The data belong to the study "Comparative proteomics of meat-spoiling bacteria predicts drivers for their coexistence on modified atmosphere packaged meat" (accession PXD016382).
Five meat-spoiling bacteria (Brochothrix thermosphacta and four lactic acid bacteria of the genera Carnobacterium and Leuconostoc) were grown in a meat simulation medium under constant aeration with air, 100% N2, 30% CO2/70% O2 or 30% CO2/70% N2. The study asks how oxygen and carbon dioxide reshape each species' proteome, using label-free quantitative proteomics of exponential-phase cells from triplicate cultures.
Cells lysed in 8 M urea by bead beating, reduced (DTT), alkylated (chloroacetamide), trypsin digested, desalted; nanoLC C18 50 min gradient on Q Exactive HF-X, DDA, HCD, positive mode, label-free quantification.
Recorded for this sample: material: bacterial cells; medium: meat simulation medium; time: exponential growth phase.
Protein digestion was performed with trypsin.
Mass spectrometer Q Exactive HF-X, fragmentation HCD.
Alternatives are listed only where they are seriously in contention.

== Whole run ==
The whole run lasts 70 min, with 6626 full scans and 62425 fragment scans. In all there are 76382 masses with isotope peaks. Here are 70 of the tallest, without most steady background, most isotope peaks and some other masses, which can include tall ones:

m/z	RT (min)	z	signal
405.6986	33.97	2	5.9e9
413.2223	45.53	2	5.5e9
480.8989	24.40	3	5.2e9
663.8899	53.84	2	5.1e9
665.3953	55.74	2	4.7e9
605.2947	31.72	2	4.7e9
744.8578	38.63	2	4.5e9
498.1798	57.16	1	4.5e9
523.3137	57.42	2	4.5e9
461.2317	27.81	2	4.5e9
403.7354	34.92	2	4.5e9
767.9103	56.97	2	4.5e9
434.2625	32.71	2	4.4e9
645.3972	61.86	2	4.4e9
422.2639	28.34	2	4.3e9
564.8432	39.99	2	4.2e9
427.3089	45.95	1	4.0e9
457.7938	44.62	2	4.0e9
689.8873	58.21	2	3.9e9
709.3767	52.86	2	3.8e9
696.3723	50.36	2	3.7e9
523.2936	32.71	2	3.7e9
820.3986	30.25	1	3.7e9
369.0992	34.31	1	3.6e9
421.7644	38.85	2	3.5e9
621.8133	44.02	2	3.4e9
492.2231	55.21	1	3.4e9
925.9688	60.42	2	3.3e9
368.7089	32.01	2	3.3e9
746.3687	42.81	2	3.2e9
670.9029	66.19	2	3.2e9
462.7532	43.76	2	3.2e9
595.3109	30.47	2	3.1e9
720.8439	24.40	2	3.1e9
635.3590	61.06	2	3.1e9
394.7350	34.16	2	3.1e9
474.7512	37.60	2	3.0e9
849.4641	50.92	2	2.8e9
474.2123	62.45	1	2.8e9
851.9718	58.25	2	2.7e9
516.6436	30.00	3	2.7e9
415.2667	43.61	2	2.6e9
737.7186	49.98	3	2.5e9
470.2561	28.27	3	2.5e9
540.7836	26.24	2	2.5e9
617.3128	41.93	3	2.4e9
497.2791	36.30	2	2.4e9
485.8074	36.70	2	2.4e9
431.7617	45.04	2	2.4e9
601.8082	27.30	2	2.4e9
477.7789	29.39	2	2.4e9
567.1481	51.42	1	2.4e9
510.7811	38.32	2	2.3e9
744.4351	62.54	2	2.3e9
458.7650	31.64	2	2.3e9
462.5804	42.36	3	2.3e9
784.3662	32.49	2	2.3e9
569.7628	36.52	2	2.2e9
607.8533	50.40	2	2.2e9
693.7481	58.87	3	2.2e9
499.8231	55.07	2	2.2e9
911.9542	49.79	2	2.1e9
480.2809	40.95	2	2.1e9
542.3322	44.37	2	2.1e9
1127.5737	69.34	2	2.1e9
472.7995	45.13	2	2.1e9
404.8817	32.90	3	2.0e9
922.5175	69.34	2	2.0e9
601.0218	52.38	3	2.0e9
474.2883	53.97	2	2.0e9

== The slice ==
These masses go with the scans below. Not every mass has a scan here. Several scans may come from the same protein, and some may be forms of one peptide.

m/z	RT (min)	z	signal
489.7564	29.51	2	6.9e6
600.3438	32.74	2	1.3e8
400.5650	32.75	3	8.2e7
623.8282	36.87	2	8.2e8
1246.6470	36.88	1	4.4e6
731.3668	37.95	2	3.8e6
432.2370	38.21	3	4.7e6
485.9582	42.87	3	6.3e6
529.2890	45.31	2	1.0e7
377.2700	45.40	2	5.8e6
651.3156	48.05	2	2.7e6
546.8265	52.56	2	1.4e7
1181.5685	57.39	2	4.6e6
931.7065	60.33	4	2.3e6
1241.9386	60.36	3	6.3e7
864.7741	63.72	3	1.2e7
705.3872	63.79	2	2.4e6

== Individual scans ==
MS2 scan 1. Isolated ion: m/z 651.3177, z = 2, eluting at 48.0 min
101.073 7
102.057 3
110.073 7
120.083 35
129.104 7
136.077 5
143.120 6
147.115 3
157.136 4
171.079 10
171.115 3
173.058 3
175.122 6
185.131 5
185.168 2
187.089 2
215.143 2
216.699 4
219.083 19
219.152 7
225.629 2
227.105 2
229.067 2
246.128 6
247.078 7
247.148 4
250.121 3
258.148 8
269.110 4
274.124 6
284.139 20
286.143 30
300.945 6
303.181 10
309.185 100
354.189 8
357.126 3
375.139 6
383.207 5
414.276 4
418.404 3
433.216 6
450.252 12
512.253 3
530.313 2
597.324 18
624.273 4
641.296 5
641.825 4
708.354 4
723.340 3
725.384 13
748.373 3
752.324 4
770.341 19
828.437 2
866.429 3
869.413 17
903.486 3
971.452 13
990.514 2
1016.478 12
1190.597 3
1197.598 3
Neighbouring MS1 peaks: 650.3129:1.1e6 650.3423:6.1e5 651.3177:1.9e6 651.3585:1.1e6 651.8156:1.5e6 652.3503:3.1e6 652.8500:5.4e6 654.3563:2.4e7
Sequence: DGLFVEEEVHQ (90%)
From: ABC transporter ATP-binding protein (RAK27_06600, A0AAW9JS26)
Assigned peaks:
ion	m/z
imm. Q	101.073
imm. E	102.057
imm. H	110.073
imm. F	120.083
b2	173.058
a3	258.148
y2	284.139
b3	286.143
y3	383.207
b4	433.216
y4	512.253
y5-17	624.273
y5	641.296
y6-18	752.324
y6	770.341
y7	869.413
y8	1016.478

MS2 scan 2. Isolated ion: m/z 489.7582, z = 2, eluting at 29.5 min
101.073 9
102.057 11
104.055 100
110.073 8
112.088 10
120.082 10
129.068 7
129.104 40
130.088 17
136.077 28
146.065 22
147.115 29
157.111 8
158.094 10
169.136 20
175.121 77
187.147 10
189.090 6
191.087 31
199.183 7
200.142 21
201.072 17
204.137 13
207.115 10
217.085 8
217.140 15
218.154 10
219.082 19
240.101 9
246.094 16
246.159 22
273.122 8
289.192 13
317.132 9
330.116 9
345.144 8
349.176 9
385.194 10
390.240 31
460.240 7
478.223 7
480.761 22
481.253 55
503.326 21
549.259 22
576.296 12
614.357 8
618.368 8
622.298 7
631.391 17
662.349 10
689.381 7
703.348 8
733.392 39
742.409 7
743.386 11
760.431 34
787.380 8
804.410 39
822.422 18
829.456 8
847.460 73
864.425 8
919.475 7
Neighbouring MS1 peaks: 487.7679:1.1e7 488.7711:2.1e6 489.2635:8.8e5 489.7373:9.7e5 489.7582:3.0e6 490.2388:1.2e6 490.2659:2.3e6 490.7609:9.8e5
Sequence: MSEQITAAK (99%)
From: Large ribosomal subunit protein uL22 (rplV, A0AAW9JRS0)
Assigned peaks:
ion	m/z
imm. Q	101.073
imm. E	102.057
imm. M	104.055
y1-18	129.104
y1-17	130.088
y1	147.115
a2	191.087
y2-18	200.142
b2-18	201.072
y2	218.154
b2	219.082
y3	289.192
b3-18	330.116
int(SEQ)	345.144
y4	390.240
y5	503.326
y6-17	614.357
y6	631.391
y7	760.431
y8-18	829.456
y8	847.460
Probable co-eluting peptide: MNALAESDK/2 at m/z 489.74, with b2 246.094, b3 317.132, y3 349.176, y4 478.223, y5 549.259, y6 662.349

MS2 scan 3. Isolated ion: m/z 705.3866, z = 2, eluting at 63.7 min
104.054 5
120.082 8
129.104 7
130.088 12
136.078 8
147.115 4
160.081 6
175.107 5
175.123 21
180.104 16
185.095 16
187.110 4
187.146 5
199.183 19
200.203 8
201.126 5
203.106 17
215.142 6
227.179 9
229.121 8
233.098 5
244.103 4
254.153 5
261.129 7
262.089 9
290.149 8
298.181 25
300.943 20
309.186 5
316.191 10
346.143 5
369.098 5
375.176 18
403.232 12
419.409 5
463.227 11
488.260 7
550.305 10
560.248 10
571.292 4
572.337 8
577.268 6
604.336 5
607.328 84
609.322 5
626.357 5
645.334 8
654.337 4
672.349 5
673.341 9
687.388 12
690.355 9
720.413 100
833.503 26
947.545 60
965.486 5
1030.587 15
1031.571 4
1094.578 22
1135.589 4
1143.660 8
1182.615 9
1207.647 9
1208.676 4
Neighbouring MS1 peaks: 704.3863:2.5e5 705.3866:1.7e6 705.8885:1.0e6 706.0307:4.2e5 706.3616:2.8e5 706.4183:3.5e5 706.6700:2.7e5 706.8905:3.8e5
Sequence: TTLM(ox)NIIGFLDR (99%)
From: ABC transporter ATP-binding protein (RAK27_06600, A0AAW9JS26)
Assigned peaks:
ion	m/z
imm. M	104.054
imm. F	120.082
a2	175.107
y1	175.123
b2-18	185.095
int(TL-28)	187.146
int(II-28)	199.183
int(LD-28)	201.126
b2	203.106
int(TL)	215.142
int(II)	227.179
int(LD)	229.121
int(LM(ox))	261.129
int(M(ox)N)	262.089
y2	290.149
b3-18	298.181
b3	316.191
int(LM(ox)N)	375.176
y3	403.232
b4	463.227
int(LM(ox)NI)	488.260
y4	550.305
b5-17	560.248
y10-64(2+)	572.337
b5	577.268
y10(2+)	604.336
y5	607.328
b6-64	626.357
b6-18	672.349
b6-17	673.341
b6	690.355
y6	720.413
y7	833.503
y8	947.545
y9-64	1030.587
y9	1094.578
y10-64	1143.660
y10	1207.647

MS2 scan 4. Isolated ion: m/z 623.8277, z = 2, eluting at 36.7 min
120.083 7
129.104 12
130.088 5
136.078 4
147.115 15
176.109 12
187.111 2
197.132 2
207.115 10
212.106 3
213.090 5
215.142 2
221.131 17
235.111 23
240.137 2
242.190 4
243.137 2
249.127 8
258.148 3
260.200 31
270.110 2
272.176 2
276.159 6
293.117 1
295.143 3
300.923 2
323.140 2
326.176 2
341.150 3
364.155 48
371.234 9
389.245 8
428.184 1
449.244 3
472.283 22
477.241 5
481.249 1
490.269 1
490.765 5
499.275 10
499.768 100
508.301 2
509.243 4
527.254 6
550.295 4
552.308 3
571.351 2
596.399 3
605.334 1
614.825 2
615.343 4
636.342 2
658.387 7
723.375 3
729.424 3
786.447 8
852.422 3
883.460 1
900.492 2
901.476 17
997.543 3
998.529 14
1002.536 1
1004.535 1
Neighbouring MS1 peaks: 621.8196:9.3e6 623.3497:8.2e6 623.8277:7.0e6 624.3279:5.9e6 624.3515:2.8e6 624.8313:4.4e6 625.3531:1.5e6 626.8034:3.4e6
Sequence: FTPN(deam)GASVPVEK (98%)
From: Large ribosomal subunit protein uL22 (rplV, A0AAW9JRS0)
Assigned peaks:
ion	m/z
imm. F	120.083
y1-18	129.104
y1-17	130.088
y1	147.115
int(SV)	187.111
int(VP)	197.132
int(PN(deam))	213.090
a2	221.131
b2	249.127
y2-18	258.148
int(PN(deam)G)	270.110
y2	276.159
int(PVE)	326.176
int(PN(deam)GA)	341.150
int(PN(deam)GAS)	428.184
y4	472.283
y10-18(2+)	490.765
y10(2+)	499.768
int(PN(deam)GASV)	527.254
y11(2+)	550.295
y5	571.351
parent-18(2+)	614.825
y6	658.387
y7	729.424
y8	786.447
y9-18	883.460
y9	901.476
y10	998.529

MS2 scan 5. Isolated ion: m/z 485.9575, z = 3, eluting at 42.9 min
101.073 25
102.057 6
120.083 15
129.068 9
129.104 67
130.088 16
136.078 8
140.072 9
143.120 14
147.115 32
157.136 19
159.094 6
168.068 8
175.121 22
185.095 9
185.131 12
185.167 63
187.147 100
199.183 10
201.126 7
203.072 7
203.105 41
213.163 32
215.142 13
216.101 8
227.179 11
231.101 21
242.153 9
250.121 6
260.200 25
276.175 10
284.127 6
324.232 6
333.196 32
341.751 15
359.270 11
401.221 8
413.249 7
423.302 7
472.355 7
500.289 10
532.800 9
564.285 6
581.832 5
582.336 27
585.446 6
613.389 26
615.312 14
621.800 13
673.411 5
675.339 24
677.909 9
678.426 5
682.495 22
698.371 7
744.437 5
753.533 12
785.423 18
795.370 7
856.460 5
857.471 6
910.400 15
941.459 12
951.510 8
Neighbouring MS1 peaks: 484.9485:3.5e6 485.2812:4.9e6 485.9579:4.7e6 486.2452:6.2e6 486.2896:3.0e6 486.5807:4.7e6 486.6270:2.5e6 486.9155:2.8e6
Sequence: TETNEKAPLIVLK (99%)
From: ABC transporter ATP-binding protein (RAK27_06600, A0AAW9JS26)
Assigned peaks:
ion	m/z
imm. E	102.057
y1-18	129.104
y1-17	130.088
y1	147.115
a2	203.105
b2	231.101
y2	260.200
int(PLI)	324.232
y6(2+)	341.751
y3	359.270
int(PLIV)	423.302
y4	472.355
y5	585.446
y11(2+)	613.389
y12(2+)	677.909
y6	682.495
y7	753.533

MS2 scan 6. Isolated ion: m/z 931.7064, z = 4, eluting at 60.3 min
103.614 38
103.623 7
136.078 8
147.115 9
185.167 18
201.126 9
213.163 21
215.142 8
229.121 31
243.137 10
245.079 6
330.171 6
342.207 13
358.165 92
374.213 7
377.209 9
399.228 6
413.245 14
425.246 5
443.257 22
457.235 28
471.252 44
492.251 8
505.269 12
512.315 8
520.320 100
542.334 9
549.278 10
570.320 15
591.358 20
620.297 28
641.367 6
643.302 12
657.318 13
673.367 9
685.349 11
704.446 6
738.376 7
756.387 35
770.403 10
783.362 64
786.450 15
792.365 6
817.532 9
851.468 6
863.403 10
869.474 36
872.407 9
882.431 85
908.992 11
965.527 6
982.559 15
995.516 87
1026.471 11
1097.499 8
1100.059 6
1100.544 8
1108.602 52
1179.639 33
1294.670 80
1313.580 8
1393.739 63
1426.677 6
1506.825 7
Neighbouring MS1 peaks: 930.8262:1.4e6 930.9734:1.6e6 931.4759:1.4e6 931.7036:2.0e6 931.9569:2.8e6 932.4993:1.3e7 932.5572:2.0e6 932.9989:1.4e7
Sequence: VLMSAVANAEHNYDLDVENLVISEAYANEGPTM(ox)K (90%)
From: Large ribosomal subunit protein uL22 (rplV, A0AAW9JRS0)
Assigned peaks:
ion	m/z
imm. Y	136.078
y1	147.115
a2	185.167
b2	213.163
y4	492.251
y5	549.278
y7	792.365
y8	863.403
b16(2+)	872.407
y9	1026.471
y10	1097.499
y12	1313.580
y13	1426.677

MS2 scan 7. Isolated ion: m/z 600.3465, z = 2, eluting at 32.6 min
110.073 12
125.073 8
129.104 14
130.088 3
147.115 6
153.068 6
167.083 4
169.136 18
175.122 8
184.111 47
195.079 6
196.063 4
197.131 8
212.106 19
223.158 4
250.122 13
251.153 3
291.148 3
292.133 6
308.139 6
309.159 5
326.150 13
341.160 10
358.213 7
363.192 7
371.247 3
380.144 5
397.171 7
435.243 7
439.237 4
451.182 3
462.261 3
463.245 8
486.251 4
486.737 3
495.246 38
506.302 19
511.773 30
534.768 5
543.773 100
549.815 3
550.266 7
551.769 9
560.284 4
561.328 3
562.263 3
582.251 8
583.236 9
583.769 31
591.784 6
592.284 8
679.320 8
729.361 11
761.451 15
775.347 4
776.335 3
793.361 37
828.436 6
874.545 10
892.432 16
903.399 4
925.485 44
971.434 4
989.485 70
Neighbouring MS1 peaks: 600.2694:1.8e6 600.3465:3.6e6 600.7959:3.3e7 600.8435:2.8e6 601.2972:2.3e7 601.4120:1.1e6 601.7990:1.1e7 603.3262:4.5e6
Sequence: TSHITVVVSEK (90%)
From: Large ribosomal subunit protein uL22 (rplV, A0AAW9JRS0)
Assigned peaks:
ion	m/z
imm. H	110.073
y1-18	129.104
y1-17	130.088
y1	147.115
b3-18	308.139
b3	326.150
y3	363.192
b4	439.237
y4	462.261
y9(2+)	506.302
y10(2+)	549.815
y5	561.328
y7	761.451

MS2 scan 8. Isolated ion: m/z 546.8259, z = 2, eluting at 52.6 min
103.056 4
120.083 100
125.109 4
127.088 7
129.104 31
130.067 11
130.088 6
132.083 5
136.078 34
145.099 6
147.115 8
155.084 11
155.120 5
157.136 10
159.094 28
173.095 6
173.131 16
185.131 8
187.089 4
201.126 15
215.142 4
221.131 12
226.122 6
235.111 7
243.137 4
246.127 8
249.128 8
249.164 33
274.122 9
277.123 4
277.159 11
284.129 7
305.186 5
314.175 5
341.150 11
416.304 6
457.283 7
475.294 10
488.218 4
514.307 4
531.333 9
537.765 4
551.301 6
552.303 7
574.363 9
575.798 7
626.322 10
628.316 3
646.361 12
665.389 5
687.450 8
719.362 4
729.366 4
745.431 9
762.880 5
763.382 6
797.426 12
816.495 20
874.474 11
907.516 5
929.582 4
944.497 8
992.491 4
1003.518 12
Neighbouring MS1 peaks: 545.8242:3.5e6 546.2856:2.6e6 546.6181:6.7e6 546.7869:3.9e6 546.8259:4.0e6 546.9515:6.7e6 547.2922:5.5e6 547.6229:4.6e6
Sequence: YLELVGLGTK (99%)
From: ABC transporter ATP-binding protein (RAK27_06600, A0AAW9JS26)
Assigned peaks:
ion	m/z
y1-18	129.104
y1-17	130.088
imm. Y	136.078
y1	147.115
a2	249.164
b2	277.159
y3	305.186
y5-18	457.283
y5	475.294
y6	574.363
y7	687.450
y8	816.495
y9	929.582

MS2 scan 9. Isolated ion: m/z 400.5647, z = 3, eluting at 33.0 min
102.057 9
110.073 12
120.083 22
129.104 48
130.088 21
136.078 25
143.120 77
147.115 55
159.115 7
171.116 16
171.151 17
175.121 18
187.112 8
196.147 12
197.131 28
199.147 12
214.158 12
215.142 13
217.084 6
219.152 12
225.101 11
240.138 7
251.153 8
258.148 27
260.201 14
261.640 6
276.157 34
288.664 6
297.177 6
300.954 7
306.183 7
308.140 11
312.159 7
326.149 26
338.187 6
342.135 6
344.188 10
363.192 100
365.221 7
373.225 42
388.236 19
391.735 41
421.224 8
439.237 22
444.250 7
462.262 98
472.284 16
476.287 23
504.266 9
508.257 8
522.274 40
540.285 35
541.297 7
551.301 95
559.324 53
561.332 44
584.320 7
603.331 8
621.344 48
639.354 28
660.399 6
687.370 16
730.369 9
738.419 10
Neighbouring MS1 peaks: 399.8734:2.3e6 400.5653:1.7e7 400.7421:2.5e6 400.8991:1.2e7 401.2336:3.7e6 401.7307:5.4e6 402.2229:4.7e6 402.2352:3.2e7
Same neutral mass as scan 7, in a different charge state and at about the same time. Shared peaks include scan 7's b3, b4, y1, y3, y4 and y5.
Sequence: TSHITVVVSEK (99%)
From: Large ribosomal subunit protein uL22 (rplV, A0AAW9JRS0)
Assigned peaks:
ion	m/z
imm. E	102.057
imm. H	110.073
y1-18	129.104
y1-17	130.088
y1	147.115
int(VS-28)	159.115
int(VV-28)	171.151
int(VS)	187.112
int(IT-18)	197.131
int(VV)	199.147
int(IT)	215.142
int(SE)	217.084
int(SH)	225.101
int(HI)	251.153
y2-18	258.148
b5-18(2+)	261.640
y2	276.157
b3-18	308.140
b3	326.149
int(SHI)	338.187
y3	363.192
b4-18	421.224
b4	439.237
y4-18	444.250
y4	462.262
b5-18	522.274
b5	540.285
y5	561.332
b6-18	621.344
b6	639.354
y6	660.399
b7	738.419

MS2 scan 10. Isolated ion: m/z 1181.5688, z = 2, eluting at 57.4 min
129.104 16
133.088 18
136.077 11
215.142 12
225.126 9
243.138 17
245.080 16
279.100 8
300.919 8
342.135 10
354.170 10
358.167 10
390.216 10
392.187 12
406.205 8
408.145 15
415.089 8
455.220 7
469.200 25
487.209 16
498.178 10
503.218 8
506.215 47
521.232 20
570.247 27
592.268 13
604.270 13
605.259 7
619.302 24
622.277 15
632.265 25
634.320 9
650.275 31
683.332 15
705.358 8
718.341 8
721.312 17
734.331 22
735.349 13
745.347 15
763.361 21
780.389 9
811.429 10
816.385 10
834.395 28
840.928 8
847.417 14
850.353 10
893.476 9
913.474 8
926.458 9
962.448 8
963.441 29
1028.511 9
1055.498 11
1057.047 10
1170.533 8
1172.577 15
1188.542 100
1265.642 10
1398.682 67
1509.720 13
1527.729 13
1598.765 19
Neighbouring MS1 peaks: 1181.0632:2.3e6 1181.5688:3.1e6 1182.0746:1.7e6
Sequence: ELEDYLAEPIPEDIDIKDED picked at isotope +1 (99%)
From: Excisionase family DNA-binding protein (RAK27_06240, A0AAW9K4R5)
Assigned peaks:
ion	m/z
imm. Y	136.077
a2	215.142
b2-18	225.126
b2	243.138
y2-18	245.080
int(DY)	279.100
int(PED)	342.135
b3-18	354.170
int(LED)	358.167
int(DYL)	392.187
int(EDY)	408.145
int(IPED)	455.220
b4-18	469.200
b4	487.209
y4	506.215
int(LEDY)	521.232
int(PEDID)	570.247
y5	619.302
a5	622.277
b5-18	632.265
b5	650.275
int(PEDIDI)	683.332
y6	734.331
b6-18	745.347
b6	763.361
b7-18	816.385
b7	834.395
y7	847.417
y8	962.448
b8	963.441
y10-18	1170.533
y10	1188.542
y12	1398.682
y13-18	1509.720
y13	1527.729
y14	1598.765

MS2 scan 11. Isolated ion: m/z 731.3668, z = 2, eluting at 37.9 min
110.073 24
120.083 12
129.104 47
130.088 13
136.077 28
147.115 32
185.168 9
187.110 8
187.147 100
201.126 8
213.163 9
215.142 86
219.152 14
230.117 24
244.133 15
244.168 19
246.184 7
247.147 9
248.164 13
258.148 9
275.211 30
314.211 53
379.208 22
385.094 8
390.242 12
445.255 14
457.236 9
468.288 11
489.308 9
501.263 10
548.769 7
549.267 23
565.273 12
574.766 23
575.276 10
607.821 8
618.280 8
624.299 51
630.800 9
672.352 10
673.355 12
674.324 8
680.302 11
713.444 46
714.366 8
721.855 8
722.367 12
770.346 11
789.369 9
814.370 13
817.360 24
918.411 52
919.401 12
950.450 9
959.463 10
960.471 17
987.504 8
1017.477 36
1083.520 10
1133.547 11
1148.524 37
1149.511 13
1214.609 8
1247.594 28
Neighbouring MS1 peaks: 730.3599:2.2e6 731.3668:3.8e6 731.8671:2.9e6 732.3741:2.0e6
Sequence: TIVMVTHDADMTK (99%)
From: ABC transporter ATP-binding protein (RAK27_06600, A0AAW9JS26)
Assigned peaks:
ion	m/z
imm. H	110.073
y1-18	129.104
y1-17	130.088
y1	147.115
int(IV-28)	185.168
a2	187.147
int(VT)	201.126
int(IV)	213.163
b2	215.142
y2	248.164
b3	314.211
y3	379.208
b4	445.255
y5	565.273
y10(2+)	574.766
y11(2+)	624.299
y6	680.302
parent-18(2+)	722.367
y7	817.360
y8	918.411
y9	1017.477
b10	1083.520
y10	1148.524
y11	1247.594

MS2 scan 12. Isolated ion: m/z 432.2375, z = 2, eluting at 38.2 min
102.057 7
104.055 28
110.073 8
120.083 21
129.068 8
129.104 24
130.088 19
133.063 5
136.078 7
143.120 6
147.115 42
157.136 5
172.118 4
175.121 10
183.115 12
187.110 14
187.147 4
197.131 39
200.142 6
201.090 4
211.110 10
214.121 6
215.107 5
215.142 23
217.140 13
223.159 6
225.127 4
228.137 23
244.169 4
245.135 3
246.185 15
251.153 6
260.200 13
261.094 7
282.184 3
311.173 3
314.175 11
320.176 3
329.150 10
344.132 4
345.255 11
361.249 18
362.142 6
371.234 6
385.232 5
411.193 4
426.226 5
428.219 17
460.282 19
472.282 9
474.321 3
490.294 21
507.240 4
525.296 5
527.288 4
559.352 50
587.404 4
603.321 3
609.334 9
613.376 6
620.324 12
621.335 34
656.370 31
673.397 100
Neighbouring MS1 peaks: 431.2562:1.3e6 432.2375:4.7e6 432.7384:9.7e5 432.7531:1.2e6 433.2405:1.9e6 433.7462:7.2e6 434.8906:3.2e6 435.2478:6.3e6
Sequence: EIMETLK (90%)
From: ABC transporter ATP-binding protein (RAK27_06600, A0AAW9JS26)
Assigned peaks:
ion	m/z
a1	102.057
imm. M	104.055
y1-18	129.104
y1-17	130.088
y1	147.115
a2	215.142
b2-18	225.127
y2	260.200
y5(2+)	311.173
int(MET-18)	344.132
y3	361.249
int(MET)	362.142
y4-18	472.282
y4	490.294
y5-18	603.321
y5	621.335

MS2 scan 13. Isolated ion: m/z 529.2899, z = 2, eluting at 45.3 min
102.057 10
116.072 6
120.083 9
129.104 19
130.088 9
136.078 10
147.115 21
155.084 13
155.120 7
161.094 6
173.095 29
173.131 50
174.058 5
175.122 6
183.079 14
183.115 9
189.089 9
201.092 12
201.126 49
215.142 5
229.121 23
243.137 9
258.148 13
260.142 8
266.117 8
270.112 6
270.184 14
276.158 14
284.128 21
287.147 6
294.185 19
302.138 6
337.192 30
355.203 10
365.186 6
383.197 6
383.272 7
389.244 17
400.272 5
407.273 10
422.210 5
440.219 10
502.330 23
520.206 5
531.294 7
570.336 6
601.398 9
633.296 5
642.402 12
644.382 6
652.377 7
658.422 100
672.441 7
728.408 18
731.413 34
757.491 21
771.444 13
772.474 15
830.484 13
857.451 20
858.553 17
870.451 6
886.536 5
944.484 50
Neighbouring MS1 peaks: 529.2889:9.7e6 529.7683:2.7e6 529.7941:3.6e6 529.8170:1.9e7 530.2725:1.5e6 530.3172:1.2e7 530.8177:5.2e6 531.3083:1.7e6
Sequence: ISEGTYLFK (99%)
From: ABC transporter ATP-binding protein (RAK27_06600, A0AAW9JS26)
Assigned peaks:
ion	m/z
imm. E	102.057
imm. F	120.083
y1-18	129.104
y1-17	130.088
imm. Y	136.078
y1	147.115
a2	173.131
b2-18	183.115
b2	201.126
y2	294.185
y3	407.273
y4	570.336
b6-18	633.296
y6	728.408
y7	857.451
y8	944.484

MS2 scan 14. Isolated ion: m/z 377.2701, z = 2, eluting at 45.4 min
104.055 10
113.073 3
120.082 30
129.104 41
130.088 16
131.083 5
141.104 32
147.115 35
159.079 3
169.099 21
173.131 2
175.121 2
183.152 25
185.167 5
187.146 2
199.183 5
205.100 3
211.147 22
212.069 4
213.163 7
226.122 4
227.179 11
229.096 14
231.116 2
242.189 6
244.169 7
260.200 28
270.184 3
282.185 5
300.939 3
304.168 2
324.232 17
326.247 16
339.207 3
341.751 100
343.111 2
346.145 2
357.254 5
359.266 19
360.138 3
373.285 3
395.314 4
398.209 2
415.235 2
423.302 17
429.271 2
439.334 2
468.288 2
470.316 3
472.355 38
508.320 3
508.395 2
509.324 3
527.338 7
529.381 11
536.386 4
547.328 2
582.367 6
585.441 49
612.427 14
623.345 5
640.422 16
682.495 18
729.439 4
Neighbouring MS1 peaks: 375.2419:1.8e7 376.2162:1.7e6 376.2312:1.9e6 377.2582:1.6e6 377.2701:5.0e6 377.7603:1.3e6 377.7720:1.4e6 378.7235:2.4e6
Compared with scan 5, this peptide measures about 702.33 Da lighter. Recurring here: scan 5's y1, y2, y3, y4, y5, y6 and y6(2+).
Sequence: APLIVLK (99%)
From: ABC transporter ATP-binding protein (RAK27_06600, A0AAW9JS26)
Assigned peaks:
ion	m/z
y1-18	129.104
y1-17	130.088
a2	141.104
y1	147.115
b2	169.099
int(PL-28)	183.152
int(IV-28)	185.167
int(LI-28)	199.183
int(PL)	211.147
int(IV)	213.163
int(LI)	227.179
y2-18	242.189
y2	260.200
b3	282.185
int(PLI)	324.232
int(LIV)	326.247
y6(2+)	341.751
y3	359.266
int(PLIV)	423.302
int(LIVL)	439.334
y4	472.355
int(PLIVL)	536.386
y5	585.441
y6	682.495

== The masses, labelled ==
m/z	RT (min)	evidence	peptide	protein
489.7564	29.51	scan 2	MSEQITAAK	rplV
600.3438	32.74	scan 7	TSHITVVVSEK	rplV
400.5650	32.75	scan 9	TSHITVVVSEK	rplV
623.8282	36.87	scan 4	FTPN(deam)GASVPVEK	rplV
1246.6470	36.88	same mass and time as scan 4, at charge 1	FTPN(deam)GASVPVEK	rplV
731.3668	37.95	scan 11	TIVMVTHDADMTK	ABC transporter ATP-binding protein (A0AAW9JS26)
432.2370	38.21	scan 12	EIMETLK	ABC transporter ATP-binding protein (A0AAW9JS26)
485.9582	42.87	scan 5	TETNEKAPLIVLK	ABC transporter ATP-binding protein (A0AAW9JS26)
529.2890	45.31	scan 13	ISEGTYLFK	ABC transporter ATP-binding protein (A0AAW9JS26)
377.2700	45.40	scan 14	APLIVLK	ABC transporter ATP-binding protein (A0AAW9JS26)
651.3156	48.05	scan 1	DGLFVEEEVHQ	ABC transporter ATP-binding protein (A0AAW9JS26)
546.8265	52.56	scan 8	YLELVGLGTK	ABC transporter ATP-binding protein (A0AAW9JS26)
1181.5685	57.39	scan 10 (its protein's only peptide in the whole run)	ELEDYLAEPIPEDIDIKDED picked at isotope +1	Excisionase family DNA-binding protein (A0AAW9K4R5) (rests on one peptide)
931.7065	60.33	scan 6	VLMSAVANAEHNYDLDVENLVISEAYANEGPTM(ox)K	rplV
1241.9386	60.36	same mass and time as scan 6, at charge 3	VLMSAVANAEHNYDLDVENLVISEAYANEGPTM(ox)K	rplV
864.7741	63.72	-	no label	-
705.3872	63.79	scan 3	TTLM(ox)NIIGFLDR	ABC transporter ATP-binding protein (A0AAW9JS26)

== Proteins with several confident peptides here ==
- Scans 1, 3, 5, 8, 11, 12, 13 and 14: 8 peptides of ABC transporter ATP-binding protein (RAK27_06600, A0AAW9JS26). These scans cover residues 2-14, 54-74, 135-144, 189-195, 203-215 and 225-235 of its 235 residues.
- Scans 2, 4, 6, 7 and 9: 4 peptides of Large ribosomal subunit protein uL22 (rplV, A0AAW9JRS0). These scans cover residues 1-9, 43-88 and 105-115 of its 118 residues.